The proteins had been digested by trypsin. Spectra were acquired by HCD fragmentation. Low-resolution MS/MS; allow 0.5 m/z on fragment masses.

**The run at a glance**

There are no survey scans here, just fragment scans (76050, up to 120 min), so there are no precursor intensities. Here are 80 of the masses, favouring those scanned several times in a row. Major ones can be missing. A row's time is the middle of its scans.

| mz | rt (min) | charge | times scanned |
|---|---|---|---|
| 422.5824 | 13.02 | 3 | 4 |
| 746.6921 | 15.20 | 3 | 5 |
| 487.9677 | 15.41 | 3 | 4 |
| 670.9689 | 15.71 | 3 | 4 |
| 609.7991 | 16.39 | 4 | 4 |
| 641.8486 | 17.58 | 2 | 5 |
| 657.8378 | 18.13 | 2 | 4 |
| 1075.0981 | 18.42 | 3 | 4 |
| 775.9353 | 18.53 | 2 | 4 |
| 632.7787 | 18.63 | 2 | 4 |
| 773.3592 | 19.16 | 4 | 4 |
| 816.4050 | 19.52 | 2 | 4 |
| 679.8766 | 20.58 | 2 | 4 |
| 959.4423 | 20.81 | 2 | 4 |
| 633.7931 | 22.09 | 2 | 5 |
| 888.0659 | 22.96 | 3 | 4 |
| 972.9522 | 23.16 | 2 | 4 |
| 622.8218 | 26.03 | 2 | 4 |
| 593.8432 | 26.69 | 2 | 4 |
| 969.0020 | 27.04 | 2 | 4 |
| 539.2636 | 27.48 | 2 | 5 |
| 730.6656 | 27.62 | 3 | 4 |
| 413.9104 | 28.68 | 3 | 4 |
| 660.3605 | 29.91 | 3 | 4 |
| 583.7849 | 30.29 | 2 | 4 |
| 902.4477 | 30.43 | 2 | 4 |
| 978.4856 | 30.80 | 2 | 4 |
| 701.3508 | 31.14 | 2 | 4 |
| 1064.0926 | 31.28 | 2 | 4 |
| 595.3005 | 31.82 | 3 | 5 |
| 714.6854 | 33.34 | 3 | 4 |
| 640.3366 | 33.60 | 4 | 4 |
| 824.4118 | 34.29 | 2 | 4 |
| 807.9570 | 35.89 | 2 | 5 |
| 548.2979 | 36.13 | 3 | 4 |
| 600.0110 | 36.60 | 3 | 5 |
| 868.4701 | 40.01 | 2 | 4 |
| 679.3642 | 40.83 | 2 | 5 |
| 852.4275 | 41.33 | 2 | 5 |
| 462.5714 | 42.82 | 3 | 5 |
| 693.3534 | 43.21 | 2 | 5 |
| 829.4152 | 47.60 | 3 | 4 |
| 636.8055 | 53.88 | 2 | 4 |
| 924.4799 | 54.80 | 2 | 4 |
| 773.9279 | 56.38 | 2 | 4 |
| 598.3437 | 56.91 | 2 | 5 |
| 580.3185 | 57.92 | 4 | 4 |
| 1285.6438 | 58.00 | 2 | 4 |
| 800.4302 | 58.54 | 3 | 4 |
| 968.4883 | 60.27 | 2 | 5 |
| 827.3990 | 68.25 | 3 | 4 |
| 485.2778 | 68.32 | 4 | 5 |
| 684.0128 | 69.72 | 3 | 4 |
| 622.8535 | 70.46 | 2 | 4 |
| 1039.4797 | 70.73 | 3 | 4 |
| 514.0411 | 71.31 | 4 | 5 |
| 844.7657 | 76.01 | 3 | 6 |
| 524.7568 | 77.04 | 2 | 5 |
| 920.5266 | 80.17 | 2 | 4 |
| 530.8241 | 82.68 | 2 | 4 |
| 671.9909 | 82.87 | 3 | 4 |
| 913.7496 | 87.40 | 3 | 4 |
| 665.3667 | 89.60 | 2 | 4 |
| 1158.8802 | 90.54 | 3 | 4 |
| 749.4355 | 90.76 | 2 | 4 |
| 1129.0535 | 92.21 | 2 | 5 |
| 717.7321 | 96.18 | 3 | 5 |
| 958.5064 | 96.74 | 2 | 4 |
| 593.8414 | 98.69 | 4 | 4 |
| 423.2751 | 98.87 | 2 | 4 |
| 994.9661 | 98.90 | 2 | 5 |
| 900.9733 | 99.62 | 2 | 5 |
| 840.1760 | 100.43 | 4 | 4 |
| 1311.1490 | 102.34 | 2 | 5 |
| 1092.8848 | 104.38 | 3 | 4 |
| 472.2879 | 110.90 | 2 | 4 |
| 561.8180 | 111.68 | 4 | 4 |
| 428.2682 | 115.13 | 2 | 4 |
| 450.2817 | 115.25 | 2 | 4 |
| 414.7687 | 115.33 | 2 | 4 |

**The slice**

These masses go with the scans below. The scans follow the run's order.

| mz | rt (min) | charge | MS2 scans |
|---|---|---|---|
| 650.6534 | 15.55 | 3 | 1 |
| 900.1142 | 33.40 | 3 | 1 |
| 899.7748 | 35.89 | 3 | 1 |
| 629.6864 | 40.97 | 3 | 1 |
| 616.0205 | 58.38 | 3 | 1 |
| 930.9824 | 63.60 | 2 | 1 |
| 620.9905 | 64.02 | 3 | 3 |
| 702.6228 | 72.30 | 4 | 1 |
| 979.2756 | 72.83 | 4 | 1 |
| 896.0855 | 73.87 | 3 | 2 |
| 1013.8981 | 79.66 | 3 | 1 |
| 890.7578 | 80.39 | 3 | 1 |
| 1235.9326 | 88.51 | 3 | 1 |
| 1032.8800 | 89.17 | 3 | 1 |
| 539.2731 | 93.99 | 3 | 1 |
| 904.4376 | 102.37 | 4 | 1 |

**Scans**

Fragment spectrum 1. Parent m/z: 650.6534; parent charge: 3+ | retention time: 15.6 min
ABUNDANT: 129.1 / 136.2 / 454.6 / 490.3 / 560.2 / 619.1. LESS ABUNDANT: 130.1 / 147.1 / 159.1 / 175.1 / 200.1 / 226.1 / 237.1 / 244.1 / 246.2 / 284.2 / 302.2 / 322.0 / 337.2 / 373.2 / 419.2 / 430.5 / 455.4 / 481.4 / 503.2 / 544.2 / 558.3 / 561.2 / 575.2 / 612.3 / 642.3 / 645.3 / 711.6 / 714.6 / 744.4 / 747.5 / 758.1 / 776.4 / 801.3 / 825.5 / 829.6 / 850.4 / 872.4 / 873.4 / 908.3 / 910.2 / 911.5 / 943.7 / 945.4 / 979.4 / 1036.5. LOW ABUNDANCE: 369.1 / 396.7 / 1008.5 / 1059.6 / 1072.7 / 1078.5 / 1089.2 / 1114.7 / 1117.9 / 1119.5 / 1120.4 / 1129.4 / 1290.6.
Candidates, best first:
- HAQMSGPQAAVAGTVNGQ[Deamidated]PK (likely)
- HAQMSGPQAAVAGTVN[Deamidated]GQPK (unlikely)
Explained peaks for the leading candidate:
m/z 129.1: y1-H2O
m/z 147.1: y1
m/z 226.1: y2-H2O
m/z 244.1: y2
m/z 337.2: b3
m/z 373.2: y3
m/z 419.2: b8++
m/z 454.6: b9++
m/z 481.4: b10-H2O++
m/z 490.3: b10++
m/z 544.2: y5
m/z 575.2: b12++
m/z 612.3: b6 or y13-H2O++
m/z 744.4: y7
m/z 801.3: y8
m/z 872.4: y9
m/z 873.4: y9 13C
m/z 908.3: b9
m/z 979.4: b10
m/z 1078.5: b11
m/z 1290.6: b14-NH3

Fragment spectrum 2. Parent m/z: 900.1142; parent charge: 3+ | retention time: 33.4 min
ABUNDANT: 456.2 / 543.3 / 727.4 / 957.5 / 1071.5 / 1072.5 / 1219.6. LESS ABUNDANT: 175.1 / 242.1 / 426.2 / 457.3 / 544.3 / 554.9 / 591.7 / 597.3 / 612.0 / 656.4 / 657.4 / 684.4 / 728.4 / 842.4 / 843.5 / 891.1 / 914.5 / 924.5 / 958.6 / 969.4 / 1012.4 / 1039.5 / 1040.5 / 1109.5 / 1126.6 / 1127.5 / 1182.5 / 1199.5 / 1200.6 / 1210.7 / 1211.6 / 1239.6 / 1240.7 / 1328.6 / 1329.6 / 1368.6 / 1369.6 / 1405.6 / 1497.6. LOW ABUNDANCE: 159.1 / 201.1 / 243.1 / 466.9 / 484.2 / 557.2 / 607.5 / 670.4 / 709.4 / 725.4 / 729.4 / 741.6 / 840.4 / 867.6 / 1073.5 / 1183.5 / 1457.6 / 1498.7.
Candidates, best first:
- SSLREPGRMLTTAGQAAVGSGDAHGDR picked at isotope +1 (likely)
Explained peaks:
m/z 175.1: y1 or b2
m/z 484.2: y4
m/z 612.0: y13-H2O++
m/z 670.4: b6 or y6
m/z 727.4: b7 or y7
m/z 842.4: y18++
m/z 914.5: b18++
m/z 1109.5: b10-H2O
m/z 1210.7: b11-H2O
m/z 1211.6: b11-H2O 13C
m/z 1368.6: y15

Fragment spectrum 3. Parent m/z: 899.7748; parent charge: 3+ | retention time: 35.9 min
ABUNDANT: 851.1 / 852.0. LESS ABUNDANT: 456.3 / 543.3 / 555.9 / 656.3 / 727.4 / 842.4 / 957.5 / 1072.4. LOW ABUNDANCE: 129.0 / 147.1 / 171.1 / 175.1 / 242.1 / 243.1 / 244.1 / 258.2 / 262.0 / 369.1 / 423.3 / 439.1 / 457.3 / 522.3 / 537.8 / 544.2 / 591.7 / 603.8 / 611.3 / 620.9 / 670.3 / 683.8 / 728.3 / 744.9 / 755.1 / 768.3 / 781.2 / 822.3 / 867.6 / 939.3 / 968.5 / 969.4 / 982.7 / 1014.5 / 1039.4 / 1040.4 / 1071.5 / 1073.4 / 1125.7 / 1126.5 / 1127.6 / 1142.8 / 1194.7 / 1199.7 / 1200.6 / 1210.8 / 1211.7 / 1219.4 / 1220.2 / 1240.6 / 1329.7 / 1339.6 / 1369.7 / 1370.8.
Candidates, best first:
- SSLREPGRMLTTAGQAAVGSGDAHGDR (likely)
Explained peaks:
m/z 147.1: a2
m/z 175.1: b2 or y1
m/z 620.9: y13++
m/z 670.3: y6
m/z 727.4: y7 or b7
m/z 842.4: y18++
m/z 1072.4: b22++
m/z 1127.6: b10
m/z 1240.6: y13
m/z 1329.7: b12

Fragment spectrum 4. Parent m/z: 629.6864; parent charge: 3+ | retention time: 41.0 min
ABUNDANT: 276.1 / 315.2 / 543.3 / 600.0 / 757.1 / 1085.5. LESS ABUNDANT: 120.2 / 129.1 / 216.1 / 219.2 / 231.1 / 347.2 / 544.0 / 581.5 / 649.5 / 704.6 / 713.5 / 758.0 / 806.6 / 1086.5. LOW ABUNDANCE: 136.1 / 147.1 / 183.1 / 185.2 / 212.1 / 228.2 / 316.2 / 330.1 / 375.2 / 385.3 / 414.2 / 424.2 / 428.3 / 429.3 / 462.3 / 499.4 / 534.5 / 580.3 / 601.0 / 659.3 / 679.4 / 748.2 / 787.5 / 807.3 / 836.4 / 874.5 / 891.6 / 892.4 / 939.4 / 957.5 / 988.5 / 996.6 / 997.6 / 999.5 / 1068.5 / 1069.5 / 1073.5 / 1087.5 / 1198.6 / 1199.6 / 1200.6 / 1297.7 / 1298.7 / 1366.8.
Candidates, best first: not identified

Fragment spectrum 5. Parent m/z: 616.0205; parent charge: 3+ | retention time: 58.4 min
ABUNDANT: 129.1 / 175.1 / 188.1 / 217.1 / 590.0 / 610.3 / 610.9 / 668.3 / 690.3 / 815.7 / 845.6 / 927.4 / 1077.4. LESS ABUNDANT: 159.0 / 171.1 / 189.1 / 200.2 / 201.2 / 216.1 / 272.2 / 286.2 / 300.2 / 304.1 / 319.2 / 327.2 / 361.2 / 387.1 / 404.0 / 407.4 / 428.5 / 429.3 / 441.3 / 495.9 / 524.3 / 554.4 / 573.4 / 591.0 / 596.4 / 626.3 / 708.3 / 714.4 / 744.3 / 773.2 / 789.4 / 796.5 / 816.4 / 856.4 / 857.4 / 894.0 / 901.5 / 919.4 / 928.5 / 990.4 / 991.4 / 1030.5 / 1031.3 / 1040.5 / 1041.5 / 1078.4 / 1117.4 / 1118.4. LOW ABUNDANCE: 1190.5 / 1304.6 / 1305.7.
Candidates, best first:
- RVLALDMGALVAGAK[Acetyl]YR (likely)
Explained peaks:
m/z 129.1: a1
m/z 175.1: y1
m/z 404.0: y7++
m/z 428.5: b8++
m/z 495.9: y9++
m/z 524.3: y10++
m/z 590.0: y11++
m/z 610.3: precursor-H2O+++
m/z 668.3: b6
m/z 845.6: y16++
m/z 856.4: b8
m/z 919.4: y8
m/z 927.4: b9
m/z 928.5: b9 13C
m/z 990.4: y9
m/z 991.4: y9 13C
m/z 1030.5: y10-NH3
m/z 1031.3: y10-NH3 13C
m/z 1040.5: b10
m/z 1041.5: b10 13C

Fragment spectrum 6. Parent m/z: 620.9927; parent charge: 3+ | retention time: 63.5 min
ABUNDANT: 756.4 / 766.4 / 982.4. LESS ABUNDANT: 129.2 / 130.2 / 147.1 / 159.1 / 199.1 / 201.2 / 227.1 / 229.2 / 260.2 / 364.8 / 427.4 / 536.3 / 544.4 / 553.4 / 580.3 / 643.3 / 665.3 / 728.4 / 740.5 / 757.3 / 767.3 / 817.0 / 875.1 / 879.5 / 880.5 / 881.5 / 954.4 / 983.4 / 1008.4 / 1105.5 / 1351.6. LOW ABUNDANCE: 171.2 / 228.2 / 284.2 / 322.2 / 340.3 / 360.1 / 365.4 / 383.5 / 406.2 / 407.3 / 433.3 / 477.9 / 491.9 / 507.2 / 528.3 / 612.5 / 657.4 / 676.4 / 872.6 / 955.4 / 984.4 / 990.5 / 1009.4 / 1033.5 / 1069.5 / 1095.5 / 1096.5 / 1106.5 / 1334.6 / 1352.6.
Candidates, best first:
- VEERELPELTEEFIK (confident)
Explained peaks:
m/z 129.2: y1-H2O
m/z 147.1: y1
m/z 201.2: a2
m/z 229.2: b2
m/z 260.2: y2
m/z 322.2: b5++
m/z 407.3: y3
m/z 427.4: b7++
m/z 491.9: b8++
m/z 536.3: y4
m/z 544.4: y9-H2O++
m/z 553.4: y9++
m/z 643.3: b5
m/z 665.3: y5
m/z 756.4: b6
m/z 757.3: b6 13C
m/z 766.4: y6
m/z 767.3: y6 13C
m/z 817.0: y13++
m/z 872.6: y14-H2O++
m/z 879.5: y7
m/z 880.5: y7 13C
m/z 881.5: y14++
m/z 982.4: b8
m/z 983.4: b8 13C
m/z 990.5: y8-H2O
m/z 1008.4: y8
m/z 1009.4: y8 13C
m/z 1095.5: b9
m/z 1096.5: b9 13C
m/z 1105.5: y9
m/z 1106.5: y9 13C

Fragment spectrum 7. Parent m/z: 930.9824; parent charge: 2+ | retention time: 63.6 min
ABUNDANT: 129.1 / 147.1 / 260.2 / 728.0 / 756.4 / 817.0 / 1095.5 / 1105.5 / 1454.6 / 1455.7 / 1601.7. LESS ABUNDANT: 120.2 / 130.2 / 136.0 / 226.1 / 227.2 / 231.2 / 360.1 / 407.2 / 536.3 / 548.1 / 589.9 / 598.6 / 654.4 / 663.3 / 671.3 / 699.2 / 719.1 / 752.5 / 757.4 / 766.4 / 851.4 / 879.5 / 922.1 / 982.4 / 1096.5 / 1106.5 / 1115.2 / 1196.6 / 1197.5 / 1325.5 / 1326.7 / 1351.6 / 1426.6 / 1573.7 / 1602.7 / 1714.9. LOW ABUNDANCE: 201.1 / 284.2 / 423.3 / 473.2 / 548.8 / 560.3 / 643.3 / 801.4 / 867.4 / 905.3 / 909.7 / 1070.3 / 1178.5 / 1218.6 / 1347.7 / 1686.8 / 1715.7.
Same neutral mass as scan 6, at another charge and at about the same time. The peaks in common include that scan's y1, y2, y3, y4, y6, y7, y9 and y13++.
Candidates, best first:
- VEERELPELTEEFIK (confident)
Explained peaks:
m/z 120.2: Imm-F
m/z 129.1: y1-H2O
m/z 147.1: y1
m/z 201.1: a2
m/z 260.2: y2
m/z 407.2: y3
m/z 536.3: y4
m/z 643.3: b5
m/z 663.3: b11++
m/z 728.0: b12++
m/z 752.5: y12++
m/z 756.4: b6
m/z 757.4: b6 13C
m/z 766.4: y6
m/z 801.4: b13++
m/z 817.0: y13++
m/z 879.5: y7
m/z 922.1: precursor-H2O++
m/z 982.4: b8
m/z 1095.5: b9
m/z 1096.5: b9 13C
m/z 1105.5: y9
m/z 1106.5: y9 13C
m/z 1178.5: b10-H2O
m/z 1196.6: b10
m/z 1197.5: b10 13C
m/z 1218.6: y10
m/z 1325.5: b11
m/z 1326.7: b11 13C
m/z 1347.7: y11
m/z 1454.6: b12
m/z 1455.7: b12 13C
m/z 1573.7: a13
m/z 1601.7: b13
m/z 1602.7: b13 13C
m/z 1686.8: a14
m/z 1714.9: b14
m/z 1715.7: b14 13C

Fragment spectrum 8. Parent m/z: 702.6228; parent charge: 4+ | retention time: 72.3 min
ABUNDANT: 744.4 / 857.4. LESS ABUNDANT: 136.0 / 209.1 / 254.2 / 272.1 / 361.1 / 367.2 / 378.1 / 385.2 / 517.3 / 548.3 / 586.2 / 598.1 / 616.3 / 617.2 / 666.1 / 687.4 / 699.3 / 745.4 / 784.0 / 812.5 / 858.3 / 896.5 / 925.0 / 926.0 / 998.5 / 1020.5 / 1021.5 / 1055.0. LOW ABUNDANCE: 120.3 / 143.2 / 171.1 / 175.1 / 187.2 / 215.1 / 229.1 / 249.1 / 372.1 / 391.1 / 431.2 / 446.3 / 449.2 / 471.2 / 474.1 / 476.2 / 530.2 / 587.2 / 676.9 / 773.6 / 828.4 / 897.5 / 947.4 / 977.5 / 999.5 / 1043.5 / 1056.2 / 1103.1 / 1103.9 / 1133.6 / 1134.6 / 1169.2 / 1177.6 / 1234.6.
Candidates, best first:
- AHYVDIIFGPQTLHRLPEMIN[Deamidated]SVR (confident)
Explained peaks:
m/z 120.3: Imm-F
m/z 136.0: Imm-Y
m/z 175.1: y1
m/z 209.1: b2
m/z 361.1: y3
m/z 372.1: b3
m/z 471.2: b4
m/z 474.1: y8++
m/z 476.2: y4
m/z 586.2: b5
m/z 598.1: y15+++
m/z 617.2: y16+++
m/z 676.9: y11++
m/z 699.3: b6
m/z 784.0: y13++
m/z 812.5: b7
m/z 896.5: y15++
m/z 925.0: y16++
m/z 998.5: y17++
m/z 1055.0: y18++
m/z 1169.2: y20++

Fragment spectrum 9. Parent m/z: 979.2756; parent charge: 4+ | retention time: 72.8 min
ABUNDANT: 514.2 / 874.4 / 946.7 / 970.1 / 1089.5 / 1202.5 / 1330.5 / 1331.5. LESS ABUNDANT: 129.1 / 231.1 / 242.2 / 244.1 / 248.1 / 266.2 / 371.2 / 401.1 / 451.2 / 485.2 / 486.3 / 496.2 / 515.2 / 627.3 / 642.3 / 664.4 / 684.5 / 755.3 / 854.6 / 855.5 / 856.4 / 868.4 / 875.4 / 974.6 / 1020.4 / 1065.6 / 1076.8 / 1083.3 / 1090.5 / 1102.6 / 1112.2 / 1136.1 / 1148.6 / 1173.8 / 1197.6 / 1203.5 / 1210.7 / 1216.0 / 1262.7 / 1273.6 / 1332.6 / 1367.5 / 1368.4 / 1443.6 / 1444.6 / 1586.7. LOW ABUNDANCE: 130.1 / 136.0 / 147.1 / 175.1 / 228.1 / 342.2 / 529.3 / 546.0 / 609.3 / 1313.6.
Candidates, best first:
- KHQIAAVGLFLGDGDSVKVTQLDEELGHVGLAQPGSPK picked at isotope +3 (probable)
Explained peaks:
m/z 129.1: y1-H2O
m/z 147.1: y1
m/z 244.1: y2
m/z 248.1: b2-H2O
m/z 266.2: b2
m/z 371.2: y4-NH3
m/z 485.2: y5
m/z 546.0: y11++
m/z 684.5: y7
m/z 854.6: y9 or y25+++
m/z 874.4: y17++
m/z 1065.6: b10
m/z 1076.8: b31+++
m/z 1083.3: b21++
m/z 1112.2: y33+++
m/z 1197.6: b23++
m/z 1216.0: y36+++
m/z 1367.5: y27++

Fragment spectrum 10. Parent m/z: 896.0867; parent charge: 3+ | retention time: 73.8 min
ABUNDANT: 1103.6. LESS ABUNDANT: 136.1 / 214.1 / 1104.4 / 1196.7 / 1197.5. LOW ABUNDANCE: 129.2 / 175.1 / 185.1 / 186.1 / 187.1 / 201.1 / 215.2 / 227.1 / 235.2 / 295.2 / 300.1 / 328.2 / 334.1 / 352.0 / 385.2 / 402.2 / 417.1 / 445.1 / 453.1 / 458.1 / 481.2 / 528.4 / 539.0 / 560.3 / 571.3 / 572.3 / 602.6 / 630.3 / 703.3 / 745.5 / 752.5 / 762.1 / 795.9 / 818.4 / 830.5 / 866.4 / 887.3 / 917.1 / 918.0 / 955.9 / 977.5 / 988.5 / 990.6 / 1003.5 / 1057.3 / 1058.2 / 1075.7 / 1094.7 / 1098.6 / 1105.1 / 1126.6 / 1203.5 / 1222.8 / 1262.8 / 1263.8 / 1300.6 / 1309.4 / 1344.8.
Candidates, best first:
- FM[Oxidation]GEPEFTIDNADQYPEILRER (probable)
Explained peaks:
m/z 136.1: Imm-Y
m/z 175.1: y1
m/z 295.2: b2
m/z 334.1: b3-H2O
m/z 352.0: b3
m/z 481.2: b4
m/z 560.3: b5-H2O
m/z 752.5: y12++
m/z 866.4: y14++
m/z 917.1: y15++
m/z 990.6: y16++
m/z 1075.7: y8
m/z 1094.7: y18-H2O++
m/z 1103.6: y18++
m/z 1196.7: y20++
m/z 1203.5: y9
m/z 1300.6: y10-H2O

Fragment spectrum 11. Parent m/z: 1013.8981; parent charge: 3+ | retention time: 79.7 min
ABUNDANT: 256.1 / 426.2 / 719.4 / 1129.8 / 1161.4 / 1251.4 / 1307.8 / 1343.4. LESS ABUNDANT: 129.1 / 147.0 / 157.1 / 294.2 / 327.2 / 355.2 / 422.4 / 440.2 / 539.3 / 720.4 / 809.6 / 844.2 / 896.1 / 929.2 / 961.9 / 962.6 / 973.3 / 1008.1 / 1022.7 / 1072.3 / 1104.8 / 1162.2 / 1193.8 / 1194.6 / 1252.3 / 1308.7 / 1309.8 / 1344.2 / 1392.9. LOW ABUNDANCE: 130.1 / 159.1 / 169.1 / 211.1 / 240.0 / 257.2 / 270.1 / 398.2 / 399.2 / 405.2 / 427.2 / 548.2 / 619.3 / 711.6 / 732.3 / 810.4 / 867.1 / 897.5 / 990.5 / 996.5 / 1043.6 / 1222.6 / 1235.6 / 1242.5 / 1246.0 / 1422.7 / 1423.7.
Candidates, best first: unidentified

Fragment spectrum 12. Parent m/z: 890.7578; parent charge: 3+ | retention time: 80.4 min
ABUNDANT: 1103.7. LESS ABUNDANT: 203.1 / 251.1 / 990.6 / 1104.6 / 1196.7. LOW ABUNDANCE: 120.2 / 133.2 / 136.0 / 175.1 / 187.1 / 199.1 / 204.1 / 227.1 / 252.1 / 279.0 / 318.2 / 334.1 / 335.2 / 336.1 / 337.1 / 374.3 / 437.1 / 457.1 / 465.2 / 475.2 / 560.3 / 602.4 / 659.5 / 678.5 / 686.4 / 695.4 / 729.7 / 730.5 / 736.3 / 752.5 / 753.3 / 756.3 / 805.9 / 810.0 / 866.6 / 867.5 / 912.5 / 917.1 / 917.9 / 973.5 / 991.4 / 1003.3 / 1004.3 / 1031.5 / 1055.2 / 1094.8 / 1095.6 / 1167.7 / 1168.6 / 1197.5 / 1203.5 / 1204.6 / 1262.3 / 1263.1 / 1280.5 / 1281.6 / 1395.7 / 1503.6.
Relative to scan 10, the neutral mass is about 15.99 Da lighter. The peaks in common include that scan's y1, y9, y12++, y14++, y15++, y16++, y18++ and y20++. Shifted by that mass: that scan's b2 to 279.0, b3 to 336.1, b4 to 465.2.
Candidates, best first:
- FMGEPEFTIDNADQYPEILRER (confident)
Explained peaks:
m/z 136.0: Imm-Y
m/z 175.1: y1
m/z 251.1: a2
m/z 279.0: b2
m/z 318.2: b3-H2O
m/z 336.1: b3
m/z 437.1: a4
m/z 465.2: b4
m/z 602.4: y9++
m/z 736.3: y18+++
m/z 752.5: y12++
m/z 810.0: y13++
m/z 866.6: y14++
m/z 912.5: y7
m/z 917.1: y15++
m/z 990.6: y16++
m/z 1055.2: y17++
m/z 1103.7: y18++
m/z 1196.7: y20++
m/z 1203.5: y9
m/z 1204.6: y9 13C
m/z 1262.3: y21++
m/z 1503.6: y12

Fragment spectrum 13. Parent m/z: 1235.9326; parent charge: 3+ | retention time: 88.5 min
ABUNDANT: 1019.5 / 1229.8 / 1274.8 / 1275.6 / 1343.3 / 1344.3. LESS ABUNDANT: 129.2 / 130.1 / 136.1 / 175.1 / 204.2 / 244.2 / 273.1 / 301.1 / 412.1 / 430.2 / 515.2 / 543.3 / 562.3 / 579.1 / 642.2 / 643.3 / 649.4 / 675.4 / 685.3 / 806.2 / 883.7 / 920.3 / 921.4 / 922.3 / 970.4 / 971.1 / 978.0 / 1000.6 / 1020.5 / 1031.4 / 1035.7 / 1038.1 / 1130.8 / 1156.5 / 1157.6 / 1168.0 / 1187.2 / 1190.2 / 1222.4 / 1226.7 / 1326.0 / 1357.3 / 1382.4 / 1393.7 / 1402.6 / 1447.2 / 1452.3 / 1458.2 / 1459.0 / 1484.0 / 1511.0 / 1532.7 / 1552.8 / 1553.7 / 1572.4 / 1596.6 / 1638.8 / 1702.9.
Candidates, best first:
- HYEIVFMVHPDQSEQVPGM[Oxidation]IERYTGAITGAEGK (probable)
Explained peaks:
m/z 129.2: y1-H2O
m/z 136.1: Imm-Y
m/z 204.2: y2
m/z 273.1: a2
m/z 301.1: b2
m/z 412.1: b3-H2O
m/z 430.2: b3
m/z 515.2: a4
m/z 543.3: b4
m/z 562.3: y6
m/z 642.2: b5
m/z 643.3: b5 13C
m/z 675.4: y7
m/z 920.3: b7
m/z 921.4: b15++
m/z 970.4: b16++
m/z 1156.5: b9
m/z 1157.6: b9 13C
m/z 1187.2: b32+++
m/z 1190.2: y32+++
m/z 1229.8: precursor-H2O+++
m/z 1275.6: y24++
m/z 1393.7: y26++
m/z 1452.3: b24++
m/z 1459.0: y27++
m/z 1532.7: y28++
m/z 1638.8: y30++

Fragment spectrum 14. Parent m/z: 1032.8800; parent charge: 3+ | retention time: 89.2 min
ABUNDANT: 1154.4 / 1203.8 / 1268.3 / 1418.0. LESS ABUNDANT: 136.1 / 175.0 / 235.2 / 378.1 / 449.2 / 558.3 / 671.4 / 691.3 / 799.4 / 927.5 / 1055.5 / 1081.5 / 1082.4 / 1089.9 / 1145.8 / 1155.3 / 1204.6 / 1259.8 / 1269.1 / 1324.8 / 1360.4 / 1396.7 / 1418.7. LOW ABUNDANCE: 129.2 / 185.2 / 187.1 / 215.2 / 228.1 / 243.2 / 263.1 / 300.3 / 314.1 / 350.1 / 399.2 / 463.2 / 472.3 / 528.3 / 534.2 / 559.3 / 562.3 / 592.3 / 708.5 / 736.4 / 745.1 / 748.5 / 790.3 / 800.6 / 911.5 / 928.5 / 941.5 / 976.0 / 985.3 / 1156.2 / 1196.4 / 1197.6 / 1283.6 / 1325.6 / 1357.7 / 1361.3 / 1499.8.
Candidates, best first:
- VYDALEVQNGNERLVLEVQQQLGGGIVR (probable)
Explained peaks:
m/z 136.1: Imm-Y
m/z 175.0: y1
m/z 235.2: a2
m/z 263.1: b2
m/z 350.1: a3
m/z 378.1: b3
m/z 449.2: b4
m/z 528.3: y10++
m/z 534.2: a5
m/z 558.3: y6
m/z 559.3: y6 13C
m/z 562.3: b5
m/z 671.4: y7
m/z 691.3: b6
m/z 745.1: b13++
m/z 748.5: y14++
m/z 790.3: b7
m/z 799.4: y8
m/z 927.5: y9
m/z 928.5: y9 13C
m/z 1055.5: y10
m/z 1089.9: y20++
m/z 1154.4: y21++
m/z 1203.8: y22++
m/z 1268.3: y23++
m/z 1283.6: y12
m/z 1324.8: y24++
m/z 1360.4: y25++
m/z 1396.7: y13
m/z 1418.0: y26++

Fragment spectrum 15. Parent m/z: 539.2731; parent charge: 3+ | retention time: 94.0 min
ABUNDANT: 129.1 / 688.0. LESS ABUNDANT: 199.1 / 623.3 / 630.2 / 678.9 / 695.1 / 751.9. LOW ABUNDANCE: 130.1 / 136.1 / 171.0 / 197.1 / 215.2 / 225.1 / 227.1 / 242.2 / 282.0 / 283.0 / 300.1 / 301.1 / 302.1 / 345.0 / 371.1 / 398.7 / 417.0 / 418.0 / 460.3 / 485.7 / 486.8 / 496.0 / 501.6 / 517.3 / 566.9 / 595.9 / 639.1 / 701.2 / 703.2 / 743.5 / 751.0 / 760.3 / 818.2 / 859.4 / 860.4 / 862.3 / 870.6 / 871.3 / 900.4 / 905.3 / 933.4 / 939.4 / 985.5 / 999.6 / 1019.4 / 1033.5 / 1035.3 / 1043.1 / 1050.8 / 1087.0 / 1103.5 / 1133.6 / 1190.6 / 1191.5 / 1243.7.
Candidates, best first: unidentified

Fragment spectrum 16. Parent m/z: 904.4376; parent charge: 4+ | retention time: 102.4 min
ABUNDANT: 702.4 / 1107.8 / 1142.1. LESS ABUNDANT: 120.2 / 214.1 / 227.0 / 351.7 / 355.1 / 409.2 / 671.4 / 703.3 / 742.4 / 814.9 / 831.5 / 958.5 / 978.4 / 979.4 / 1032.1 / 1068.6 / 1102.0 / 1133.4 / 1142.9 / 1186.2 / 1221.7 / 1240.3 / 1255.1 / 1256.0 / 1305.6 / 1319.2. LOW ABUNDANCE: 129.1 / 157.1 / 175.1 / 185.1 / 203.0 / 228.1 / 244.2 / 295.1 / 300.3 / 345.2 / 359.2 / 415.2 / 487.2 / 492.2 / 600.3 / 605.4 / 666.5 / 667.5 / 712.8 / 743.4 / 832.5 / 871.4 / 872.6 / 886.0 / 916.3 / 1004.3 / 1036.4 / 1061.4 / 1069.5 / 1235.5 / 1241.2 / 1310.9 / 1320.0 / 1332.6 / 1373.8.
Candidates, best first:
- FM[Oxidation]NLAFQHMADTAERLNEFPEQFEPLFGLR (confident)
Explained peaks:
m/z 157.1: y1-H2O
m/z 175.1: y1
m/z 295.1: b2
m/z 345.2: y3
m/z 351.7: y6++
m/z 409.2: b3
m/z 492.2: y4
m/z 605.4: y5
m/z 702.4: y6
m/z 703.3: y6 13C
m/z 712.8: b18+++ or b12++
m/z 831.5: y7
m/z 832.5: y7 13C
m/z 978.4: y8
m/z 979.4: y8 13C
m/z 1004.3: b17++ or b25+++
m/z 1032.1: y26+++
m/z 1061.4: y17++
m/z 1068.6: b18++
m/z 1107.8: y28+++
m/z 1142.1: b19++
m/z 1235.5: y10
m/z 1240.3: y21++
m/z 1255.1: b21++
m/z 1305.6: y22++ or b11-NH3
m/z 1319.2: b22++
m/z 1332.6: y11

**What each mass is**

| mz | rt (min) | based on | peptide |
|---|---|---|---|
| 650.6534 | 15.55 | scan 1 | HAQMSGPQAAVAGTVNGQ[Deamidated]PK (site uncertain) |
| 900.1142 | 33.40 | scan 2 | SSLREPGRMLTTAGQAAVGSGDAHGDR picked at isotope +1 (uncertain) |
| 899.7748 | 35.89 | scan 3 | SSLREPGRMLTTAGQAAVGSGDAHGDR (uncertain) |
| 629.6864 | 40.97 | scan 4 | unlabelled |
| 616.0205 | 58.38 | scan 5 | RVLALDMGALVAGAK[Acetyl]YR (uncertain) |
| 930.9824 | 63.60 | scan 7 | VEERELPELTEEFIK |
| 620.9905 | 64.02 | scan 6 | VEERELPELTEEFIK |
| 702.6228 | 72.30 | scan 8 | AHYVDIIFGPQTLHRLPEMIN[Deamidated]SVR |
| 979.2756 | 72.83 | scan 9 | KHQIAAVGLFLGDGDSVKVTQLDEELGHVGLAQPGSPK picked at isotope +3 |
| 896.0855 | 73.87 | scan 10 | FM[Oxidation]GEPEFTIDNADQYPEILRER |
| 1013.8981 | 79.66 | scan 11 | unlabelled |
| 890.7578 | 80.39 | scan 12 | FMGEPEFTIDNADQYPEILRER |
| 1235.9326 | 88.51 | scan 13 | HYEIVFMVHPDQSEQVPGM[Oxidation]IERYTGAITGAEGK |
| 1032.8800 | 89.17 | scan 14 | VYDALEVQNGNERLVLEVQQQLGGGIVR |
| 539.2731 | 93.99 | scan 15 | unlabelled |
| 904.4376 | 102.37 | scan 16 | FM[Oxidation]NLAFQHMADTAERLNEFPEQFEPLFGLR |